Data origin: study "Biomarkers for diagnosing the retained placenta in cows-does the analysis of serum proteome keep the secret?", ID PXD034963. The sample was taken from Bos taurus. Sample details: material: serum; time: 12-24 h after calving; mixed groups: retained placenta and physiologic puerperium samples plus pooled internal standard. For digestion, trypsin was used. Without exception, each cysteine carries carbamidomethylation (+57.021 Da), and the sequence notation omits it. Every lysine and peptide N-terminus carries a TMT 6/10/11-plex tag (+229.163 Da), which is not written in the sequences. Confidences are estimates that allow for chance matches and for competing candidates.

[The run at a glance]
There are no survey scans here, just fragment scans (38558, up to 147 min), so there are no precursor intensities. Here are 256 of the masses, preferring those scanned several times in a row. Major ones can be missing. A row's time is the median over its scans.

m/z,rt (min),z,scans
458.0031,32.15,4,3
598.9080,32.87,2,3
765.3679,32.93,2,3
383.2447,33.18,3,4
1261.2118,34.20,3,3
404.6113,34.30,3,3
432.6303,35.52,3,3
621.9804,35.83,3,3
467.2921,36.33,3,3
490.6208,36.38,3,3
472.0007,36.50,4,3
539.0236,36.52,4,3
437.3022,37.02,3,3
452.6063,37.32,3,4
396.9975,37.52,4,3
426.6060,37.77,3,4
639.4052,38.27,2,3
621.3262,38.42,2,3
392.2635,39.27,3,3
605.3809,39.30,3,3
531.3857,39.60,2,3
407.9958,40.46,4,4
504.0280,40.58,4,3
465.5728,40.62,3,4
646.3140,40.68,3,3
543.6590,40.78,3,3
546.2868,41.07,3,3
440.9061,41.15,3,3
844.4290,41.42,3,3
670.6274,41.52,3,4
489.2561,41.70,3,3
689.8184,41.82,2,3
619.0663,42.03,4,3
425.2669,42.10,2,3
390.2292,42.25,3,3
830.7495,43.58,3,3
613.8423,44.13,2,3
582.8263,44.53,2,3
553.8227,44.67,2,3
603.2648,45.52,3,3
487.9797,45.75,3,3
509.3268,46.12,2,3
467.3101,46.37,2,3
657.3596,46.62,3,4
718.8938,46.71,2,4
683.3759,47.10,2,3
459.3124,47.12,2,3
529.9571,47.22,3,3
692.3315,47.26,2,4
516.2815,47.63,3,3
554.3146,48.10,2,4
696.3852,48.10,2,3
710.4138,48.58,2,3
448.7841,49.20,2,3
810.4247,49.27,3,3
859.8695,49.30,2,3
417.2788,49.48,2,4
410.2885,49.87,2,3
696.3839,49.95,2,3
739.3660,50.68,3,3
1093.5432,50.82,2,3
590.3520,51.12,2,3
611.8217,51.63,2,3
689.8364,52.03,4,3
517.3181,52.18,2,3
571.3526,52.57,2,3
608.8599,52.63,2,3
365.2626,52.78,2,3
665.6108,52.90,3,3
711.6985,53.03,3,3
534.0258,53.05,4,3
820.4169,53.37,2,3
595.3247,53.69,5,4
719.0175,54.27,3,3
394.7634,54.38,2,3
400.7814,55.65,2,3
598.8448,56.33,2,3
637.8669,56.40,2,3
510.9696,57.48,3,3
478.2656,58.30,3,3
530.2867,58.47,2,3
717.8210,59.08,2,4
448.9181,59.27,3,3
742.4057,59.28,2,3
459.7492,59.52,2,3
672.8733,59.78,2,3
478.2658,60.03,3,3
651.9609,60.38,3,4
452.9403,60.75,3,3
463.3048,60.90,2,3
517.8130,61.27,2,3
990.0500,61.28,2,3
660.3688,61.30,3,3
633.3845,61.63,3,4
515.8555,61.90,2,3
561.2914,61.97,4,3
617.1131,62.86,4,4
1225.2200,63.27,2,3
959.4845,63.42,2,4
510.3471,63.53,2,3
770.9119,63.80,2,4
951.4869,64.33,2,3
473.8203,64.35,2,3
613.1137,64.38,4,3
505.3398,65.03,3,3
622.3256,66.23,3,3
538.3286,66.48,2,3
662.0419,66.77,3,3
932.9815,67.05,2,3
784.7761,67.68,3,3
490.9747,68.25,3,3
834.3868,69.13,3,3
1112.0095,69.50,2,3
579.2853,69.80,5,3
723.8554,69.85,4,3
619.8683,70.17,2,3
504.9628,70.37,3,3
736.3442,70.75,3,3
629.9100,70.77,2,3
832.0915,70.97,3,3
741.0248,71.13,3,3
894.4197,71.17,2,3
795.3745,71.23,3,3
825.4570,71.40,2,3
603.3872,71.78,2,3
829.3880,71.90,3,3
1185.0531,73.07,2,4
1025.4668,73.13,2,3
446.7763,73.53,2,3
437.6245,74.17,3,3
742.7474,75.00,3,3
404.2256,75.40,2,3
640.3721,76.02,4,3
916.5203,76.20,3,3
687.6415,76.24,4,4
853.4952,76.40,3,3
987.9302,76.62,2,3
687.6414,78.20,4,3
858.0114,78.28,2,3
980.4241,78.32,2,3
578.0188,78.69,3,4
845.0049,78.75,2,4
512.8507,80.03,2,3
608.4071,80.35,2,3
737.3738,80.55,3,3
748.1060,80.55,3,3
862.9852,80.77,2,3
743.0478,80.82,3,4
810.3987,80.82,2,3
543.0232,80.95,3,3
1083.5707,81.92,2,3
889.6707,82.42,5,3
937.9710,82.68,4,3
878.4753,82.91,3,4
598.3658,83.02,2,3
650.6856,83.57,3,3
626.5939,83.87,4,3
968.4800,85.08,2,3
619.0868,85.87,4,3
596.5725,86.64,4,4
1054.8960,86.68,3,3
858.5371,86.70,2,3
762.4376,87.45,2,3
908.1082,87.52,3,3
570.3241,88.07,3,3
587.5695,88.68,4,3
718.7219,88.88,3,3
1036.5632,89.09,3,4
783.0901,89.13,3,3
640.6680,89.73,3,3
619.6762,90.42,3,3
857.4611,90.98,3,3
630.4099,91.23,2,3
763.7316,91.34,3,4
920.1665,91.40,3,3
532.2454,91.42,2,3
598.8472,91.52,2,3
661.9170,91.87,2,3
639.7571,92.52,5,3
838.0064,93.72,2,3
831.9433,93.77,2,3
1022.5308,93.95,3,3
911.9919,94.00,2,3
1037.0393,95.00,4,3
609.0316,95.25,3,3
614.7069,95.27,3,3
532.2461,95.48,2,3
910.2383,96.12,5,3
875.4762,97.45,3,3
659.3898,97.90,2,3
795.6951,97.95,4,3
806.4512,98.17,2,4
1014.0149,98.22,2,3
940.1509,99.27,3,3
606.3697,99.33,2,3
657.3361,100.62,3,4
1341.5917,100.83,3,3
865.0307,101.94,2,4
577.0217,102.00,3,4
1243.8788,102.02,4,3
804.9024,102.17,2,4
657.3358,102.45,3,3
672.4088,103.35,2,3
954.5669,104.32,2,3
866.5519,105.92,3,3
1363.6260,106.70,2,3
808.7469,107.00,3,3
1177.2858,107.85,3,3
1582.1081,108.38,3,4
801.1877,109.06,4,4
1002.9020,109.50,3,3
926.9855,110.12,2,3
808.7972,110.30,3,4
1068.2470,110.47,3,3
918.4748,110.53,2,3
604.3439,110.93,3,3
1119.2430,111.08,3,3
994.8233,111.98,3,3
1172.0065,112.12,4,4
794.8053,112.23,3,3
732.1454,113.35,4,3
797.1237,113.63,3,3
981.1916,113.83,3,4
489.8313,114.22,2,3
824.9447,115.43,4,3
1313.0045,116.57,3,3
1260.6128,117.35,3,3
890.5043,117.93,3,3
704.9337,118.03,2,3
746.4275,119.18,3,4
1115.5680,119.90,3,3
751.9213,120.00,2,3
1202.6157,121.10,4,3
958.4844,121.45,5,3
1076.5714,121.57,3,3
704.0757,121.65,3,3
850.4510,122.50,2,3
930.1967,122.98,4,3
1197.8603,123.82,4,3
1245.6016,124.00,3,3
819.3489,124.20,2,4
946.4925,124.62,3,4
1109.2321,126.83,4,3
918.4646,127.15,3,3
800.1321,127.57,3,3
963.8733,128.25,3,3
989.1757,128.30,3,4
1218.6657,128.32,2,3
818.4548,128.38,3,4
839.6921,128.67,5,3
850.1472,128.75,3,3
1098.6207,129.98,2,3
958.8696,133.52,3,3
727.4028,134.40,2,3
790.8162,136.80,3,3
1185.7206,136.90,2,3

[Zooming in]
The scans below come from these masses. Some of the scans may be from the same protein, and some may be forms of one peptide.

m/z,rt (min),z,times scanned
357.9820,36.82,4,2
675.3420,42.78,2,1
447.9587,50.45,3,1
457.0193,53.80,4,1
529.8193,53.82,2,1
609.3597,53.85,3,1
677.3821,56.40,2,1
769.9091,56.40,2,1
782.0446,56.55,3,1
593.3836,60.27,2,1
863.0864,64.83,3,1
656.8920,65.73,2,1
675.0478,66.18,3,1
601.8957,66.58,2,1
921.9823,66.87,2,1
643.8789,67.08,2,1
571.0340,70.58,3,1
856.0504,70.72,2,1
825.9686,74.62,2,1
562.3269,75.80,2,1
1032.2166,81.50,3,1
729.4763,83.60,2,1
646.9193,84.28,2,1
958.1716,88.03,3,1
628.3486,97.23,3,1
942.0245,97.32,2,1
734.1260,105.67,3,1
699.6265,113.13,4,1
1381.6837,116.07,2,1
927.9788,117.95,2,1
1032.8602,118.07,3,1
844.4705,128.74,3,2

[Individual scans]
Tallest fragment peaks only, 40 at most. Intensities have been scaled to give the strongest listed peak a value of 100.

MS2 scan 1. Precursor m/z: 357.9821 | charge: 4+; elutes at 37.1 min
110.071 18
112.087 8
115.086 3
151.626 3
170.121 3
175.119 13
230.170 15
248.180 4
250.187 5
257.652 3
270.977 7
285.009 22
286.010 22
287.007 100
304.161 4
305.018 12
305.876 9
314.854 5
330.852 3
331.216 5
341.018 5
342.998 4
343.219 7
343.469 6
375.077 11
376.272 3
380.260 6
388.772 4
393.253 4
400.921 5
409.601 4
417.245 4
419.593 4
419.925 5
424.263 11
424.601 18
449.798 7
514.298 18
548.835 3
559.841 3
Peak identities:
imm R-NH3 112.087
y1 175.119
whole tag 230.170
y4²⁺ 257.652
y2 304.161
b4³⁺ 305.876
b1 331.216
y6³⁺ 343.219
b3²⁺ 380.260
y3 417.245
b4-NH3²⁺ 449.798
y4 514.298
Putative peptide: TAKRPLER [very high]
Protein: Complement C5 (C5, F1MY85)

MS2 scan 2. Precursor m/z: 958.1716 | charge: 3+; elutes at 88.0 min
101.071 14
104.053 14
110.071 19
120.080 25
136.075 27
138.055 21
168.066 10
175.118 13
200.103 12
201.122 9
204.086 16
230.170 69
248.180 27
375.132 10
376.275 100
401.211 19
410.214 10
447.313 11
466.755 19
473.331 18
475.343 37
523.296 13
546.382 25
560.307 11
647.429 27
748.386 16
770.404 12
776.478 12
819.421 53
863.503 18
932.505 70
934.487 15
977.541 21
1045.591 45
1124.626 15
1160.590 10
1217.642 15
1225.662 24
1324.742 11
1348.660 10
Peak identities:
imm Q 101.071
imm M 104.053
imm F 120.080
AQ internal 200.103
VT internal 201.122
whole tag 230.170
N[+0.9840]GMA internal 375.132
y1 376.275
y2 475.343
y3 546.382
b3 560.307
y4 647.429
b5 748.386
y5 776.478
b6 819.421
y6 863.503
b7 932.505
y7 977.541
b8 1045.591
y8 1124.626
b10 1217.642
y9 1225.662
y10 1324.742
Putative peptide: AMQSTALIN[+0.9840]GMAQVTFNSETAVK at M+1 [high]
Protein: Complement C5 (C5, F1MY85)

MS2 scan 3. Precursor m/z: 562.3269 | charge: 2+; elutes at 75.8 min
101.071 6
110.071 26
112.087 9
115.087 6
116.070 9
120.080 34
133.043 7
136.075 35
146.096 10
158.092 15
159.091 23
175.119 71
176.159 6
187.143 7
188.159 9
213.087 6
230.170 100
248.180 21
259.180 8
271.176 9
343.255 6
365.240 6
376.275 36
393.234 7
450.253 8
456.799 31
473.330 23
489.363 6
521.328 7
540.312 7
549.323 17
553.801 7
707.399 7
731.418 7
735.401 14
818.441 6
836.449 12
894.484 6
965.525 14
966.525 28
Peak identities:
imm R-NH3 112.087
imm Y 136.075
y1-NH3 158.092
imm W 159.091
y1 175.119
whole tag 230.170
y2-NH3 271.176
a1 365.240
b1 393.234
b2 450.253
a3 521.328
b3 549.323
y6 731.418
b4 735.401
b5-H2O 818.441
b5 836.449
Putative peptide: YGVWTIR [very high]
Protein: Complement C5 (C5, F1MY85)

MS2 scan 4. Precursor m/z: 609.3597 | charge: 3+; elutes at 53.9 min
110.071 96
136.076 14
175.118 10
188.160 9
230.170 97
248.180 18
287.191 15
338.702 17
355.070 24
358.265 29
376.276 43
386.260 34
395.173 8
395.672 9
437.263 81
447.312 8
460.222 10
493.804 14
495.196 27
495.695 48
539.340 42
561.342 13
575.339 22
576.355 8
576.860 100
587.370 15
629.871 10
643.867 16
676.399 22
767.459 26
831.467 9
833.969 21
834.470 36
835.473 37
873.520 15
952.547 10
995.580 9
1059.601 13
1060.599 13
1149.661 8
Peak identities:
imm H 110.071
imm Y 136.076
whole tag 230.170
y3²⁺ 338.702
y1-H2O 358.265
y1 376.276
b4²⁺ 437.263
b5²⁺ 493.804
y2 539.340
b6²⁺ 575.339
b7²⁺ 643.867
y3 676.399
b4 873.520
y5 952.547
b6 1149.661
Putative peptide: NKGDLYHYK at M+1 [very high]
Protein: Complement C5 (C5, F1MY85)

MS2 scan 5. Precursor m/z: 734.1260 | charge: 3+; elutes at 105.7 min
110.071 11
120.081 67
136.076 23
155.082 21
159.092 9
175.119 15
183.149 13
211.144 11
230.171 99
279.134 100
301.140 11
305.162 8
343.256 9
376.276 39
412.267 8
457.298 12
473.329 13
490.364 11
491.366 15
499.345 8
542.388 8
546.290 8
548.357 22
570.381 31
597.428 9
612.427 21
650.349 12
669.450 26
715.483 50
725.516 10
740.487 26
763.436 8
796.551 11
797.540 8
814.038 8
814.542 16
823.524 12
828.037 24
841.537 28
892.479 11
Peak identities:
imm F 120.081
imm Y 136.076
PG internal 155.082
PL-CO internal 183.149
PL internal 211.144
whole tag 230.171
y2 279.134
b1 343.256
b2 457.298
a3 542.388
y5 546.290
b3 570.381
b4 669.450
b5 740.487
PLFVK internal 814.542
b6-H2O 823.524
b11²⁺ 828.037
b6 841.537
Putative peptide: LNLVATPLFVKPGIPY [very high]
Protein: Complement C5 (C5, F1MY85)

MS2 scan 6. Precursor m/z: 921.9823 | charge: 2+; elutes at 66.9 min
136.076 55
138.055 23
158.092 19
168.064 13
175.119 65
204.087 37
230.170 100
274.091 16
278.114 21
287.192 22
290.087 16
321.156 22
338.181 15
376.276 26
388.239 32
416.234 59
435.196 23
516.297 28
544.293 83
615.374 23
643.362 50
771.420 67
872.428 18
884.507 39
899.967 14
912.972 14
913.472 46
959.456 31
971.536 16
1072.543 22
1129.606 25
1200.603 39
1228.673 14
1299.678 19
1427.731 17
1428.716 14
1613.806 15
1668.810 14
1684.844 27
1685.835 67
Peak identities:
imm Y 136.076
y1-NH3 158.092
y1 175.119
whole tag 230.170
YN internal 278.114
b1 287.192
y2-NH3 321.156
y2 338.181
a2 388.239
b2 416.234
y3-NH3 435.196
a3 516.297
b3 544.293
b4 643.362
b5 771.420
y7 872.428
b6 884.507
prec-H2O²⁺ 912.972
prec-NH3²⁺ 913.472
y8 959.456
b7 971.536
y9 1072.543
b9 1129.606
y10 1200.603
b10 1228.673
y11 1299.678
y12 1427.731
Putative peptide: GEQVQLSGTVYNYR [very high]
Protein: Complement C5 (C5, F1MY85)

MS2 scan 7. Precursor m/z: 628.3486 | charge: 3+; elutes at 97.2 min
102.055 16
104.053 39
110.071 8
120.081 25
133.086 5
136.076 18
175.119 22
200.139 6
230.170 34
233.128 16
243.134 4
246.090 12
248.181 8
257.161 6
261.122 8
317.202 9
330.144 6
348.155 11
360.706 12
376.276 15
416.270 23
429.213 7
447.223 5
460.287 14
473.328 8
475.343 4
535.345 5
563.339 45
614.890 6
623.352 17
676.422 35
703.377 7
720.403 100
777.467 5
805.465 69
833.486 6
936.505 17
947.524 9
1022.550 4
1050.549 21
Peak identities:
imm E 102.055
imm M 104.053
imm F 120.081
imm Y 136.076
y1 175.119
whole tag 230.170
PY-CO internal 233.128
LE internal 243.134
MN internal 246.090
y2-NH3 257.161
PY internal 261.122
b1 317.202
PYS-H2O internal 330.144
PYS internal 348.155
y6²⁺ 360.706
b2 416.270
PYSV internal 447.223
y4 460.287
a3 535.345
b3 563.339
y5 623.352
b4 676.422
y6-NH3 703.377
y6 720.403
a5 777.467
b5 805.465
y7 833.486
b6 936.505
y8 947.524
a7 1022.550
b7 1050.549
Putative peptide: SVFLEMNIPYSVVR [very high]
Protein: Complement C5 (C5, F1MY85)

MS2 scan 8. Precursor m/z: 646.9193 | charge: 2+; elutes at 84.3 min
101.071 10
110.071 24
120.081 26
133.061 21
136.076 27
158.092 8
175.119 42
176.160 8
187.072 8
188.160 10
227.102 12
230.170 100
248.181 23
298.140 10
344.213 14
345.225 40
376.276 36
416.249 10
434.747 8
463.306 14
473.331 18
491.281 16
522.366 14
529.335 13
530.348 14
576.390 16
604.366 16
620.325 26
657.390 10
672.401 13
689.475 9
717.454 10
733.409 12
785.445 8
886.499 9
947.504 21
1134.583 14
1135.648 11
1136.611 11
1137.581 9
Peak identities:
imm F 120.081
whole tag 230.170
b1 344.213
y1 376.276
y2 463.306
b2 491.281
y3 576.390
b3 604.366
y4 689.475
b4 717.454
Putative peptide: NFLILSK [very high]
Protein: Complement C5 (C5, F1MY85)

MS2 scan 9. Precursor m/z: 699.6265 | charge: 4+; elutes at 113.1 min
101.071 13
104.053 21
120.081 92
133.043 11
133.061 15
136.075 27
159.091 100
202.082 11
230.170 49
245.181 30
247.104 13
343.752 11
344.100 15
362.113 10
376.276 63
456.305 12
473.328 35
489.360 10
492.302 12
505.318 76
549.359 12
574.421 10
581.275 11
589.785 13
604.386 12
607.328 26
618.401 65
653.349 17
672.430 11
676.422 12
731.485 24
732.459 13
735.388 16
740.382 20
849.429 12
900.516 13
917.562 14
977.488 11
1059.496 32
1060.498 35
Peak identities:
imm Q 101.071
imm C(cam) 133.043
imm Y 136.075
imm W 159.091
NS internal 202.082
whole tag 230.170
CNS-H2O internal 344.100
CNS internal 362.113
y1 376.276
b2 492.302
y2 505.318
b3 607.328
y3 618.401
y4 731.485
b4 735.388
b5 849.429
y5 917.562
b6 977.488
Putative peptide: YVDQNQNSICNSLLWLIEK [low]; or YVDQNQNSICNSLLWLLEK [low]
The I/L forms fit the peaks equally well.
Protein: Complement C5 (C5, F1MY85)

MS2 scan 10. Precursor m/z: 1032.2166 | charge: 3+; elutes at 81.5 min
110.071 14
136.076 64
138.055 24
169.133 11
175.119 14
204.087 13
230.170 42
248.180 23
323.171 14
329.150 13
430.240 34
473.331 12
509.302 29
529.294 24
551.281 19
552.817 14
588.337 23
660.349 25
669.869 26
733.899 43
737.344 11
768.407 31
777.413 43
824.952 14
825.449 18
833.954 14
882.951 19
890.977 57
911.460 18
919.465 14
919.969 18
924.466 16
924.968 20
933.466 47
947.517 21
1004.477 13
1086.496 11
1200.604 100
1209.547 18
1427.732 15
Peak identities:
imm Y 136.076
y1 175.119
whole tag 230.170
y4 430.240
b5²⁺ 509.302
b6²⁺ 552.817
b7²⁺ 588.337
y6 660.349
b8²⁺ 669.869
b9²⁺ 733.899
b10-H2O²⁺ 768.407
b10²⁺ 777.413
b11-H2O²⁺ 824.952
b11-NH3²⁺ 825.449
b11²⁺ 833.954
b12²⁺ 890.977
b13²⁺ 947.517
y9 1004.477
y11 1200.604
y13 1427.732
Putative peptide: DKLSDSAYQSINIPVTQDMVPSAR at M+1 [very high]
Protein: Complement C5 (C5, F1MY85)

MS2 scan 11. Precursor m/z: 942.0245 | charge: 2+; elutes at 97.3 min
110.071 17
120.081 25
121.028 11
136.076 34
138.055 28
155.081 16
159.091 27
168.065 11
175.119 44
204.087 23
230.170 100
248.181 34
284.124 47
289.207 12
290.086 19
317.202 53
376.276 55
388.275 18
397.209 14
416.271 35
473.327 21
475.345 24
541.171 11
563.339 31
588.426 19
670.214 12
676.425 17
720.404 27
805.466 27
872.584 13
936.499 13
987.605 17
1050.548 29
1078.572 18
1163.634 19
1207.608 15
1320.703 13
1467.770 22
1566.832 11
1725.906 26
Same neutral mass as scan 7, at another charge and at about the same time. Recurring here: scan 7's b2, b3, b4, b5, b6, b7, y1 and y6.
Peak identities:
imm F 120.081
imm Y 136.076
y1 175.119
whole tag 230.170
a1 289.207
b1 317.202
a2 388.275
b2 416.271
b3 563.339
b4 676.425
y6 720.404
b5 805.466
b6 936.499
b7 1050.548
y9 1078.572
b8 1163.634
y10 1207.608
y11 1320.703
y12 1467.770
y13 1566.832
Putative peptide: SVFLEMNIPYSVVR [high]
Protein: Complement C5 (C5, F1MY85)

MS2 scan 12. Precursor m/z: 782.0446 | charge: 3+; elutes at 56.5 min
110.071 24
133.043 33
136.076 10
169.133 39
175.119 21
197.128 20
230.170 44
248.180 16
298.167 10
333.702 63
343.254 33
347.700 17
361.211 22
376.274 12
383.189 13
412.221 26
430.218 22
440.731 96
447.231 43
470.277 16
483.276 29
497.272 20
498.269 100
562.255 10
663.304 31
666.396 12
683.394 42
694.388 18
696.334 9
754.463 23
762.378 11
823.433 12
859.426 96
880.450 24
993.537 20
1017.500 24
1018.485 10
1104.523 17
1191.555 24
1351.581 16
Peak identities:
imm H 110.071
imm C(cam) 133.043
PV-CO internal 169.133
y1 175.119
PV internal 197.128
whole tag 230.170
b3²⁺ 298.167
b4²⁺ 347.700
b1 361.211
PVEG internal 383.189
b5²⁺ 412.221
y8²⁺ 430.218
b6²⁺ 440.731
y4 447.231
a2 470.277
b7²⁺ 497.272
b2 498.269
y5 562.255
y6 663.304
a4 666.396
b4 694.388
y7 762.378
b5 823.433
y8 859.426
b6 880.450
b7 993.537
y10 1017.500
y11 1104.523
y12 1191.555
y13 1351.581
Putative peptide: MHPVEGICSSGTPVTDSQGR [very high]
Protein: Complement C5 (C5, F1MY85)

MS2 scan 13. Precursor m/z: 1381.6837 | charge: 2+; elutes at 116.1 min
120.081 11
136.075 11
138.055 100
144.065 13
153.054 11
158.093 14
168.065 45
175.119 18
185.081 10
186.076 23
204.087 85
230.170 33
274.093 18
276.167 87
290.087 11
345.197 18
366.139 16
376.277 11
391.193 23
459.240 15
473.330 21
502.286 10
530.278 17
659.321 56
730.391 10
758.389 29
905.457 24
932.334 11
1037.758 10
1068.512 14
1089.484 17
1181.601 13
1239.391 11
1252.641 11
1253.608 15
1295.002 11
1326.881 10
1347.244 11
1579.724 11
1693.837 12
Peak identities:
imm F 120.081
imm Y 136.075
y1-NH3 158.093
y1 175.119
whole tag 230.170
y2 276.167
b1 345.197
y3 391.193
b2 459.240
a3 502.286
b3 530.278
b4 659.321
a5 730.391
b5 758.389
b6 905.457
b7 1068.512
b8 1181.601
b9 1252.641
y16 1693.837
Putative peptide: DNAEVFYLAGLTFLTN[+0.9840]ANADDTR at M+1 [low]; or DNAEVFYLAGLTFLTNAN[+0.9840]ADDTR at M+1 [very low]
Protein: Complement C5 (C5, F1MY85)

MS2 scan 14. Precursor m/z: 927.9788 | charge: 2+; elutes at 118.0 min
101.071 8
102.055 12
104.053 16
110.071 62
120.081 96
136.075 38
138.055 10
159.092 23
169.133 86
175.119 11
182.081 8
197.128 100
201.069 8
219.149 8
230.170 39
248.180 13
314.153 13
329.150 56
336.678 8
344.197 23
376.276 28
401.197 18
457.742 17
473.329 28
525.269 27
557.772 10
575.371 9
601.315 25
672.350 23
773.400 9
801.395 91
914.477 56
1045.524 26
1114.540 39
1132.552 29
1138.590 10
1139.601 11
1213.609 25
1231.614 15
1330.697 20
Peak identities:
imm E 102.055
imm M 104.053
imm F 120.081
imm Y 136.075
VP-CO internal 169.133
y1 182.081
VP internal 197.128
whole tag 230.170
y2 329.150
PVF internal 344.197
y4 525.269
b4 601.315
b5 672.350
a6 773.400
b6 801.395
b7 914.477
b8 1045.524
b9-H2O 1114.540
b9 1132.552
b10-H2O 1213.609
b10 1231.614
b11 1330.697
Putative peptide: GNAEAELMSVVPVFY [very high]
Protein: Complement C5 (C5, F1MY85)

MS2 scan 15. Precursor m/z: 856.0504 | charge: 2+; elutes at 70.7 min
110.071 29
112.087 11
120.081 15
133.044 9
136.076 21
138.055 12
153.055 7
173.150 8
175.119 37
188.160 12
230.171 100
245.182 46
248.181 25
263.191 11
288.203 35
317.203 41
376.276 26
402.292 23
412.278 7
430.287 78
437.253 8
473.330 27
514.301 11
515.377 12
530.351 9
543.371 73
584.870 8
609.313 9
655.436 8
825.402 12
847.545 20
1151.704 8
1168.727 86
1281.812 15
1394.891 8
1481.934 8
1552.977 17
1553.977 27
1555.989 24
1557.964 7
Peak identities:
imm R-NH3 112.087
y1 175.119
whole tag 230.171
y2 288.203
b1 317.203
a2 402.292
b2-H2O 412.278
b2 430.287
y4 514.301
a3 515.377
b3 543.371
y8²⁺ 584.870
PVTK internal 655.436
y8-NH3 1151.704
y8 1168.727
y9 1281.812
y10 1394.891
Putative peptide: SLLPVTKPEIR [very high]
Protein: Complement C5 (C5, F1MY85)

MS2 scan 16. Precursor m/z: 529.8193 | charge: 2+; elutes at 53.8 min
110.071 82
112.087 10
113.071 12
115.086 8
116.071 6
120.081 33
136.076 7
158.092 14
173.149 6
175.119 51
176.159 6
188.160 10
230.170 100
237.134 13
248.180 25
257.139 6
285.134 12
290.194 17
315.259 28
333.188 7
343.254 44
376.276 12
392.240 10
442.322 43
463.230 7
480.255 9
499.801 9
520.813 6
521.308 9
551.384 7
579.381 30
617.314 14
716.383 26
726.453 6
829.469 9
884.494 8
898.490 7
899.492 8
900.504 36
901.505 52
Peak identities:
imm H 110.071
imm R-NH3 112.087
imm F 120.081
y1-NH3 158.092
y1 175.119
whole tag 230.170
VH internal 237.134
HF-CO internal 257.139
HF internal 285.134
a1 315.259
y3 333.188
b1 343.254
b5²⁺ 392.240
b2 442.322
y4-NH3 463.230
y4 480.255
prec-H2O²⁺ 520.813
prec-NH3²⁺ 521.308
a3 551.384
b3 579.381
y5 617.314
y6 716.383
b4 726.453
Putative peptide: IVHFGTR [very high]
Protein: Complement C5 (C5, F1MY85)

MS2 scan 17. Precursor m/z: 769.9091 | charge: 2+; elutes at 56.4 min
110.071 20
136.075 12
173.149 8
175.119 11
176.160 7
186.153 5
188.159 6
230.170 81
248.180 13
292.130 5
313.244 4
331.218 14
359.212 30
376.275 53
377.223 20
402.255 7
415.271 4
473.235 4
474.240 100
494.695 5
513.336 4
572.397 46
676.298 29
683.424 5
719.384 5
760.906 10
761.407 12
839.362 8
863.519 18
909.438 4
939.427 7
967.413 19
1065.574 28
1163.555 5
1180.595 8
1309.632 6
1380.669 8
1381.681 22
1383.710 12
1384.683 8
Peak identities:
imm Y 136.075
whole tag 230.170
YQ internal 292.130
a1 331.218
b1 359.212
y1 376.275
b2 474.240
y3 572.397
b4 676.298
y4-NH3 683.424
prec-H2O²⁺ 760.906
prec-H2O²⁺ iso1 761.407
b5 839.362
y5 863.519
a6 939.427
b6 967.413
y7 1065.574
y8 1180.595
Putative peptide: EN[+0.9840]SDYQPVK [very high]
Protein: Complement C5 (C5, F1MY85)

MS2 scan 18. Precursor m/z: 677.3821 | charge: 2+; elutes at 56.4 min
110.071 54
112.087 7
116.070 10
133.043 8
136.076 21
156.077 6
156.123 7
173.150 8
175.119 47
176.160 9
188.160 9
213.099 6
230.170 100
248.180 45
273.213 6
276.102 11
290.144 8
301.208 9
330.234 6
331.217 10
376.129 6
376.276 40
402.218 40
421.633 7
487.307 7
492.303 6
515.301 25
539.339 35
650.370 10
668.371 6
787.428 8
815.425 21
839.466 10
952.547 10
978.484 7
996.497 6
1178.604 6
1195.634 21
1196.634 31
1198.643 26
Peak identities:
imm H 110.071
imm Y 136.076
whole tag 230.170
y1 376.276
b2 402.218
a3 487.307
b3 515.301
y2 539.339
prec-H2O²⁺ 668.371
a5 787.428
b5 815.425
y4 839.466
y5 952.547
b6 978.484
Putative peptide: GDLYHYK [moderate]
Protein: Complement C5 (C5, F1MY85), if the peptide is right

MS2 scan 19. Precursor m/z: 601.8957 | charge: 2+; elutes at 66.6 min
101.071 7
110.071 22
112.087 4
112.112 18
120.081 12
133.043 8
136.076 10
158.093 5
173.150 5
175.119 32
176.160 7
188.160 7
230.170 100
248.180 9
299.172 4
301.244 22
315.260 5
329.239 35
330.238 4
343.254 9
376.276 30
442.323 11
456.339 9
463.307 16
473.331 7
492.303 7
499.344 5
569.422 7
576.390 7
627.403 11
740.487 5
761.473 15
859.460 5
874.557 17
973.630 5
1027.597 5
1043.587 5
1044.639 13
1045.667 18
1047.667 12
Peak identities:
imm Q 101.071
whole tag 230.170
LGQ internal 299.172
a1 301.244
b1 329.239
y1 376.276
b2 442.323
y2 463.307
b3 499.344
y3 576.390
b4 627.403
b5 740.487
y5 761.473
y6 874.557
Putative peptide: VLGQISK [very high]
Protein: Complement C5 (C5, F1MY85)

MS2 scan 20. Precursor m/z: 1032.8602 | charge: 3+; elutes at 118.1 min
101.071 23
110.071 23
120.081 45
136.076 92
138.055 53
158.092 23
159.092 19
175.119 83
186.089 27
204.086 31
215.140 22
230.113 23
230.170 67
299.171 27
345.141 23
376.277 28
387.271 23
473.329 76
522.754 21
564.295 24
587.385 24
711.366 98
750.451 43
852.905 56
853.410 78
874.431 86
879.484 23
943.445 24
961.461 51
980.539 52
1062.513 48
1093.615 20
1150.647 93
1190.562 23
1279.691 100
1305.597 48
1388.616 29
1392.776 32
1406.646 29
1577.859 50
Peak identities:
imm Q 101.071
imm F 120.081
imm Y 136.076
y1-NH3 158.092
y1 175.119
NA internal 186.089
TI internal 215.140
TQ internal 230.113
whole tag 230.170
INA internal 299.171
TQD internal 345.141
y3 387.271
b4 564.295
y5 587.385
b5 711.366
y6 750.451
b6 874.431
y7 879.484
b7-H2O 943.445
b7 961.461
y8 980.539
b8 1062.513
y9 1093.615
y10 1150.647
b9 1190.562
y11 1279.691
b10 1305.597
b11-H2O 1388.616
y12 1392.776
b11 1406.646
y14 1577.859
Putative peptide: YGGGFYSTQDTINAIEGLTEYSLLVR [very high]
Protein: Complement C5 (C5, F1MY85)

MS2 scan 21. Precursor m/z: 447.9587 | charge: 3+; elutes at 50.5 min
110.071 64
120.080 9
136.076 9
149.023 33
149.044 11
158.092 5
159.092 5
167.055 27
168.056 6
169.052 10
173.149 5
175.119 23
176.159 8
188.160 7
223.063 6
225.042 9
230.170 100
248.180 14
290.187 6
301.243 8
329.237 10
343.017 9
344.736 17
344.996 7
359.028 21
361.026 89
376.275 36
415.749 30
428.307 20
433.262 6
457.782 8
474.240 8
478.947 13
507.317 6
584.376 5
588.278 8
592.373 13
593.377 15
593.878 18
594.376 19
Peak identities:
y1-NH3 158.092
y1 175.119
whole tag 230.170
a1 301.243
b1 329.237
y4²⁺ 344.736
b2 428.307
y6²⁺ 457.782
y7²⁺ 507.317
b7²⁺ 584.376
Putative peptide: VVPEGVKR [high]
Protein: Complement C5 (C5, F1MY85)

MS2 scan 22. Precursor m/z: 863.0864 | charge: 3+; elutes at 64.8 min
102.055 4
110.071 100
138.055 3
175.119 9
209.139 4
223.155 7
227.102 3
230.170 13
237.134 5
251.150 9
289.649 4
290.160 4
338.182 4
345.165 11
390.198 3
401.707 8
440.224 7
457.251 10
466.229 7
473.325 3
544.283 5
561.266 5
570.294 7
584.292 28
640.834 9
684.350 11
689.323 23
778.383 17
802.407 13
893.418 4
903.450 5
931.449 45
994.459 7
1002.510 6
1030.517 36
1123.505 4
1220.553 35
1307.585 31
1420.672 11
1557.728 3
Peak identities:
imm E 102.055
imm H 110.071
y1 175.119
VH-CO internal 209.139
HL-CO internal 223.155
PE internal 227.102
whole tag 230.170
VH internal 237.134
HL internal 251.150
HLS internal 338.182
b1 390.198
y4-NH3 440.224
y4 457.251
y5 544.283
b3 561.266
b8²⁺ 584.292
b9²⁺ 640.834
b10²⁺ 684.350
b4 689.323
y7 778.383
b5 802.407
y8 893.418
a6 903.450
b6 931.449
y9 994.459
b7 1030.517
y10 1123.505
y11 1220.553
y12 1307.585
y13 1420.672
y14 1557.728
Putative peptide: CGNQLEVHLSPETDAYSPGQR [very high]
Protein: Complement C5 (C5, F1MY85)

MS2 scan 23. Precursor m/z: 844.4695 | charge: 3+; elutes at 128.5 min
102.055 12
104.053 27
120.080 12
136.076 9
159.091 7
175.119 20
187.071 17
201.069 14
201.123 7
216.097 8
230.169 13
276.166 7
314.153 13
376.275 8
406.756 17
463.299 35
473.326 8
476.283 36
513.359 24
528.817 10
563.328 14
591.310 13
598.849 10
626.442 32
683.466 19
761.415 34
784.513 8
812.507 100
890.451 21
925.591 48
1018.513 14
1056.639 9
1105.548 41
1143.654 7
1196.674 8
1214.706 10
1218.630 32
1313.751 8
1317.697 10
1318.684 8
Peak identities:
imm E 102.055
imm M 104.053
y1 175.119
GE internal 187.071
LS internal 201.123
SQ internal 216.097
whole tag 230.169
y2 276.166
y4 476.283
b3 513.359
y5 591.310
b4 626.442
b5 683.466
y7 761.415
a6 784.513
b6 812.507
y8 890.451
b7 925.591
y9 1018.513
b8 1056.639
y10 1105.548
b9 1143.654
b10 1214.706
y11 1218.630
y12 1317.697
Putative peptide: GLLIGEIMSAVLSQEGIDSLTR [very high]
Protein: Complement C5 (C5, F1MY85)

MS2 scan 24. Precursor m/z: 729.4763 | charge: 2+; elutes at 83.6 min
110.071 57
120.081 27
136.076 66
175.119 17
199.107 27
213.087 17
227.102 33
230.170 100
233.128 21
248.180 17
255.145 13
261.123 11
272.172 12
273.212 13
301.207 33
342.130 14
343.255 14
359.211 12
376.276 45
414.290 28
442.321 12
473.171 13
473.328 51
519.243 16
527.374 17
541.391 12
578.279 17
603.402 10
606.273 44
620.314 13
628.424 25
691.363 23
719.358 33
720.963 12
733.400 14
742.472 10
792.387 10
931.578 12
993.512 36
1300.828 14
Peak identities:
whole tag 230.170
a1 273.212
b1 301.207
y1 376.276
b2 414.290
b3 527.374
y3 603.402
b4 628.424
prec-NH3²⁺ 720.963
b5 742.472
y6 931.578
Putative peptide: ALLTNLNLK [very high]
Protein: Complement C5 (C5, F1MY85)

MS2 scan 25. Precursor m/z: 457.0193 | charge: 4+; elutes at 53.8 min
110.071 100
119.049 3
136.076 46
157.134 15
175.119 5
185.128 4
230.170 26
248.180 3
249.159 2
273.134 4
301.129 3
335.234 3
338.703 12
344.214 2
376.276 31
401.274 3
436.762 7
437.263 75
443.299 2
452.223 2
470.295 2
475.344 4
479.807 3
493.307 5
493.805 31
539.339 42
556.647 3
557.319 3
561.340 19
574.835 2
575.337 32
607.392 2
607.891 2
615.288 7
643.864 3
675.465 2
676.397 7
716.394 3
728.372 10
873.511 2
Peak identities:
imm H 110.071
imm Y 136.076
whole tag 230.170
YH-CO internal 273.134
YH internal 301.129
y3²⁺ 338.703
b1 344.214
y1 376.276
b4²⁺ 437.263
b5²⁺ 493.805
y2 539.339
b6²⁺ 575.337
b7²⁺ 643.864
y3 676.397
b8-H2O²⁺ 716.394
b4 873.511
Putative peptide: NKGDLYHYK [very high]
Protein: Complement C5 (C5, F1MY85)

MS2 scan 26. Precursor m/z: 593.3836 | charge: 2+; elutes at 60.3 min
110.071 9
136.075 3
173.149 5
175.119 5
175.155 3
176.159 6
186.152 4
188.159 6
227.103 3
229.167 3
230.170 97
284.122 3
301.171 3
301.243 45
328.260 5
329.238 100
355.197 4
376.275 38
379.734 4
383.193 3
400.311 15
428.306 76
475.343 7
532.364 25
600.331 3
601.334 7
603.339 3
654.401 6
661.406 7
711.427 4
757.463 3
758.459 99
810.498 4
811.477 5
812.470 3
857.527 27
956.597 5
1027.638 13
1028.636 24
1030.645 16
Against scan 21, the neutral mass is about 156.10 Da lighter. Recurring here: scan 21's b1 and b2. Moved by the same mass, divided by the ion's charge: that scan's y6²⁺ to 379.734 (y5²⁺ here).
Peak identities:
PE internal 227.103
whole tag 230.170
PEG internal 284.122
a1 301.243
b1 329.238
y1 376.275
y5²⁺ 379.734
VPEG internal 383.193
a2 400.311
b2 428.306
y2 475.343
y3 532.364
b4 654.401
y4 661.406
b5 711.427
y5 758.459
b6 810.498
y6 857.527
Putative peptide: VVPEGVK [very high]
Protein: Complement C5 (C5, F1MY85)

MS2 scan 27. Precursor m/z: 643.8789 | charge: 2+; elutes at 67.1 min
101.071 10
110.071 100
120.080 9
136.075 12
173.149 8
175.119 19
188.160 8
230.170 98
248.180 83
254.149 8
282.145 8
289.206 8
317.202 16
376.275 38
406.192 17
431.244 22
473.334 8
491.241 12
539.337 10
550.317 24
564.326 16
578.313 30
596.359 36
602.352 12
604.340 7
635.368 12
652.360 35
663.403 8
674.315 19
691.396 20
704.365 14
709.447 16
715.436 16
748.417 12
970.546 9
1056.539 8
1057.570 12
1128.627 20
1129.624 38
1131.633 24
Peak identities:
imm F 120.080
imm Y 136.075
whole tag 230.170
a1 289.206
b1 317.202
y1 376.275
b2 431.244
y2 539.337
a3 550.317
b3 578.313
y3 596.359
prec-NH3²⁺ 635.368
a4 663.403
b4 691.396
y4 709.447
b5 748.417
y6 970.546
Putative peptide: SNFIGYK [very high]
Protein: Complement C5 (C5, F1MY85)

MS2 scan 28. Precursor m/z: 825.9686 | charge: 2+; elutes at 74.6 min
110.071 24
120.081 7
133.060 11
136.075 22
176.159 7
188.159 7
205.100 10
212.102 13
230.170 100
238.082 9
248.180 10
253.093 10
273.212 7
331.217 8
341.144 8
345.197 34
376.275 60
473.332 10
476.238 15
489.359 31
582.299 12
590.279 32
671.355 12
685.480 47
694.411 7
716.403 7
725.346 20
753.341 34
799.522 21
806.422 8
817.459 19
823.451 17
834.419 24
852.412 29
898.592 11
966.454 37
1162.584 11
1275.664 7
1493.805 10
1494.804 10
Peak identities:
imm Y 136.075
NP internal 212.102
whole tag 230.170
b1 345.197
y1 376.275
b2 476.238
y2 489.359
b3 590.279
y4 685.480
a4 725.346
b4 753.341
y5 799.522
prec-NH3²⁺ 817.459
b5 852.412
y6 898.592
b6 966.454
b8 1162.584
b9 1275.664
Putative peptide: DMNYVNPVIK [very high]
Protein: Complement C5 (C5, F1MY85)

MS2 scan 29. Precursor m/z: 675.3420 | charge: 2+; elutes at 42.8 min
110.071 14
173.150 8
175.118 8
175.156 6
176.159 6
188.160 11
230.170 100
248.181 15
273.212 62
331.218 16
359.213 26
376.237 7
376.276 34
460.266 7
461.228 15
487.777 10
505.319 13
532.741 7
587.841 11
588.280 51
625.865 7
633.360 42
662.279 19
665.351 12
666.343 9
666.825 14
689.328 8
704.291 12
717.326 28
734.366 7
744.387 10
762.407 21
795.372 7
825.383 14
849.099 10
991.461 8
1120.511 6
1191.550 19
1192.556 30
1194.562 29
Peak identities:
whole tag 230.170
a1 331.218
b1 359.213
y1 376.276
b3 588.280
y3 633.360
prec-H2O²⁺ 666.343
prec-NH3²⁺ 666.825
a4 689.328
b4 717.326
y4-H2O 744.387
y4 762.407
Putative peptide: ENDEPCK [high]
Protein: Complement C5 (C5, F1MY85)

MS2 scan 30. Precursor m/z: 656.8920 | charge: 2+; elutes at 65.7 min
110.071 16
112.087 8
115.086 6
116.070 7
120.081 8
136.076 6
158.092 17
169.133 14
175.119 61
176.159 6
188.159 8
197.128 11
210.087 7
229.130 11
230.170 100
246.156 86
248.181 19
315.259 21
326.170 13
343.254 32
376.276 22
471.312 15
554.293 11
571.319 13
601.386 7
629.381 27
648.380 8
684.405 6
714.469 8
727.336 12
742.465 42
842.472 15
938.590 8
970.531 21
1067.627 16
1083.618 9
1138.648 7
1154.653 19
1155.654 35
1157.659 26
Peak identities:
imm R-NH3 112.087
y1-NH3 158.092
PV-CO internal 169.133
y1 175.119
PV internal 197.128
y2-NH3 229.130
whole tag 230.170
y2 246.156
a1 315.259
PVE internal 326.170
b1 343.254
b2 471.312
y5-NH3 554.293
y5 571.319
a4 601.386
b4 629.381
prec-NH3²⁺ 648.380
y6 684.405
a5 714.469
b5 742.465
y8 842.472
b7 938.590
y9 970.531
b8 1067.627
Putative peptide: LQGTLPVEAR [very high]
Protein: Complement C5 (C5, F1MY85)

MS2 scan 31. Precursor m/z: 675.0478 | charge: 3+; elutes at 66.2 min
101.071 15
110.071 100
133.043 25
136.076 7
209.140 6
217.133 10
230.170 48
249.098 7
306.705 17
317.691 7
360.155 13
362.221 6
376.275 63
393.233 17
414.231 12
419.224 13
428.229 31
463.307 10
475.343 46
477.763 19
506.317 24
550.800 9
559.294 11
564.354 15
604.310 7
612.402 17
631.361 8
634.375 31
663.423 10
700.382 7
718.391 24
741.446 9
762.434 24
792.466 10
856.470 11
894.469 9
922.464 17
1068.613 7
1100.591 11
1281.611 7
Peak identities:
imm Q 101.071
imm H 110.071
imm Y 136.076
whole tag 230.170
y1 376.275
b6-H2O²⁺ 419.224
b6²⁺ 428.229
y2 463.307
b7²⁺ 477.763
b8²⁺ 559.294
y3 564.354
b4 631.361
y4 663.423
b5-H2O 700.382
b5 718.391
y5 792.466
y7 1068.613
Putative peptide: QSSVSHVYLEVTSK at M+1 [very high]
Protein: Complement C5 (C5, F1MY85)

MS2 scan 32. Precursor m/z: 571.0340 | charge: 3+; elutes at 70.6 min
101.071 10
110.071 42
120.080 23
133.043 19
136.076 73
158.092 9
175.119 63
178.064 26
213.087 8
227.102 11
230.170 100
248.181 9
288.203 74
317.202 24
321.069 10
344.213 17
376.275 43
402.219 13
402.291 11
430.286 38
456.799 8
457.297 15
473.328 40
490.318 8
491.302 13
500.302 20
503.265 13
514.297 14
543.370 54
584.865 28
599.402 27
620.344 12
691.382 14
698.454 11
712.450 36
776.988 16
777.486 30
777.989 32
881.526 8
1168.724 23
Same neutral mass as scan 15, in a different charge state and at about the same time. Shared peaks include that scan's b1, b2, b3, y1, y2, y4, y8 and y8²⁺.
Peak identities:
y1-NH3 158.092
y1 175.119
whole tag 230.170
y2 288.203
b1 317.202
a2 402.291
b2 430.286
y4 514.297
b3 543.370
y8²⁺ 584.865
b7²⁺ 599.402
b9²⁺ 712.450
PVTKPE internal 881.526
y8 1168.724
Putative peptide: SLLPVTKPEIR [very high]
Protein: Complement C5 (C5, F1MY85)

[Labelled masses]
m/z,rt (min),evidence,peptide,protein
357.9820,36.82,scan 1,TAKRPLER,Complement C5 (F1MY85)
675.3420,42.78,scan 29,ENDEPCK,Complement C5 (F1MY85)
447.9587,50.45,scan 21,VVPEGVKR,Complement C5 (F1MY85)
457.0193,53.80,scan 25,NKGDLYHYK,Complement C5 (F1MY85)
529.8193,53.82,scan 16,IVHFGTR,Complement C5 (F1MY85)
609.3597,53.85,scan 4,NKGDLYHYK at M+1,Complement C5 (F1MY85)
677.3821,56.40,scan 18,GDLYHYK (uncertain),"Complement C5 (F1MY85), if the peptide is right"
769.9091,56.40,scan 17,EN[+0.9840]SDYQPVK,Complement C5 (F1MY85)
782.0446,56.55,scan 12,MHPVEGICSSGTPVTDSQGR,Complement C5 (F1MY85)
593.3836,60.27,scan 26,VVPEGVK,Complement C5 (F1MY85)
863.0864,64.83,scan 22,CGNQLEVHLSPETDAYSPGQR,Complement C5 (F1MY85)
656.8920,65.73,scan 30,LQGTLPVEAR,Complement C5 (F1MY85)
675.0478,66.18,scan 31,QSSVSHVYLEVTSK at M+1,Complement C5 (F1MY85)
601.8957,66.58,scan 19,VLGQISK,Complement C5 (F1MY85)
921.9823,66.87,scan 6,GEQVQLSGTVYNYR,Complement C5 (F1MY85)
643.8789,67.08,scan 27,SNFIGYK,Complement C5 (F1MY85)
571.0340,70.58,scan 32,SLLPVTKPEIR,Complement C5 (F1MY85)
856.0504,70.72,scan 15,SLLPVTKPEIR,Complement C5 (F1MY85)
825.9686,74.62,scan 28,DMNYVNPVIK,Complement C5 (F1MY85)
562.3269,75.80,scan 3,YGVWTIR,Complement C5 (F1MY85)
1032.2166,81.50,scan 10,DKLSDSAYQSINIPVTQDMVPSAR at M+1,Complement C5 (F1MY85)
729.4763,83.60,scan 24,ALLTNLNLK,Complement C5 (F1MY85)
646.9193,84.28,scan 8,NFLILSK,Complement C5 (F1MY85)
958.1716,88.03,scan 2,AMQSTALIN[+0.9840]GMAQVTFNSETAVK at M+1,Complement C5 (F1MY85)
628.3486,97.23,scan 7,SVFLEMNIPYSVVR,Complement C5 (F1MY85)
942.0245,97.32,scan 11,SVFLEMNIPYSVVR,Complement C5 (F1MY85)
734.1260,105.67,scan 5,LNLVATPLFVKPGIPY,Complement C5 (F1MY85)
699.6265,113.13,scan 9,YVDQNQNSICNSLLWLIEK (I or L uncertain),Complement C5 (F1MY85)
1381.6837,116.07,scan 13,DNAEVFYLAGLTFLTN[+0.9840]ANADDTR at M+1 (uncertain),Complement C5 (F1MY85)
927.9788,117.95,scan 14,GNAEAELMSVVPVFY,Complement C5 (F1MY85)
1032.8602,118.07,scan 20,YGGGFYSTQDTINAIEGLTEYSLLVR,Complement C5 (F1MY85)
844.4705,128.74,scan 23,GLLIGEIMSAVLSQEGIDSLTR,Complement C5 (F1MY85)

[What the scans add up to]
- Scans 1, 2, 3, 4, 5, 6, 7, 8, 9, 10, 11, 12, 13, 14, 15, 16, 17, 19, 20, 21, 22, 23, 24, 25, 26, 27, 28, 29, 30, 31 and 32: 28 peptides of Complement C5 (C5, F1MY85). These scans cover residues 96-109, 196-202, 235-241, 286-308, 354-369, 500-506, 509-539, 567-587, 615-622, 641-670, 756-766, 822-849, 859-878, 929-936, 981-1002, 1006-1020, 1085-1110, 1120-1138, 1254-1272, 1280-1305 and 1319-1327 of its 1677 residues. Scan 18 may belong here too.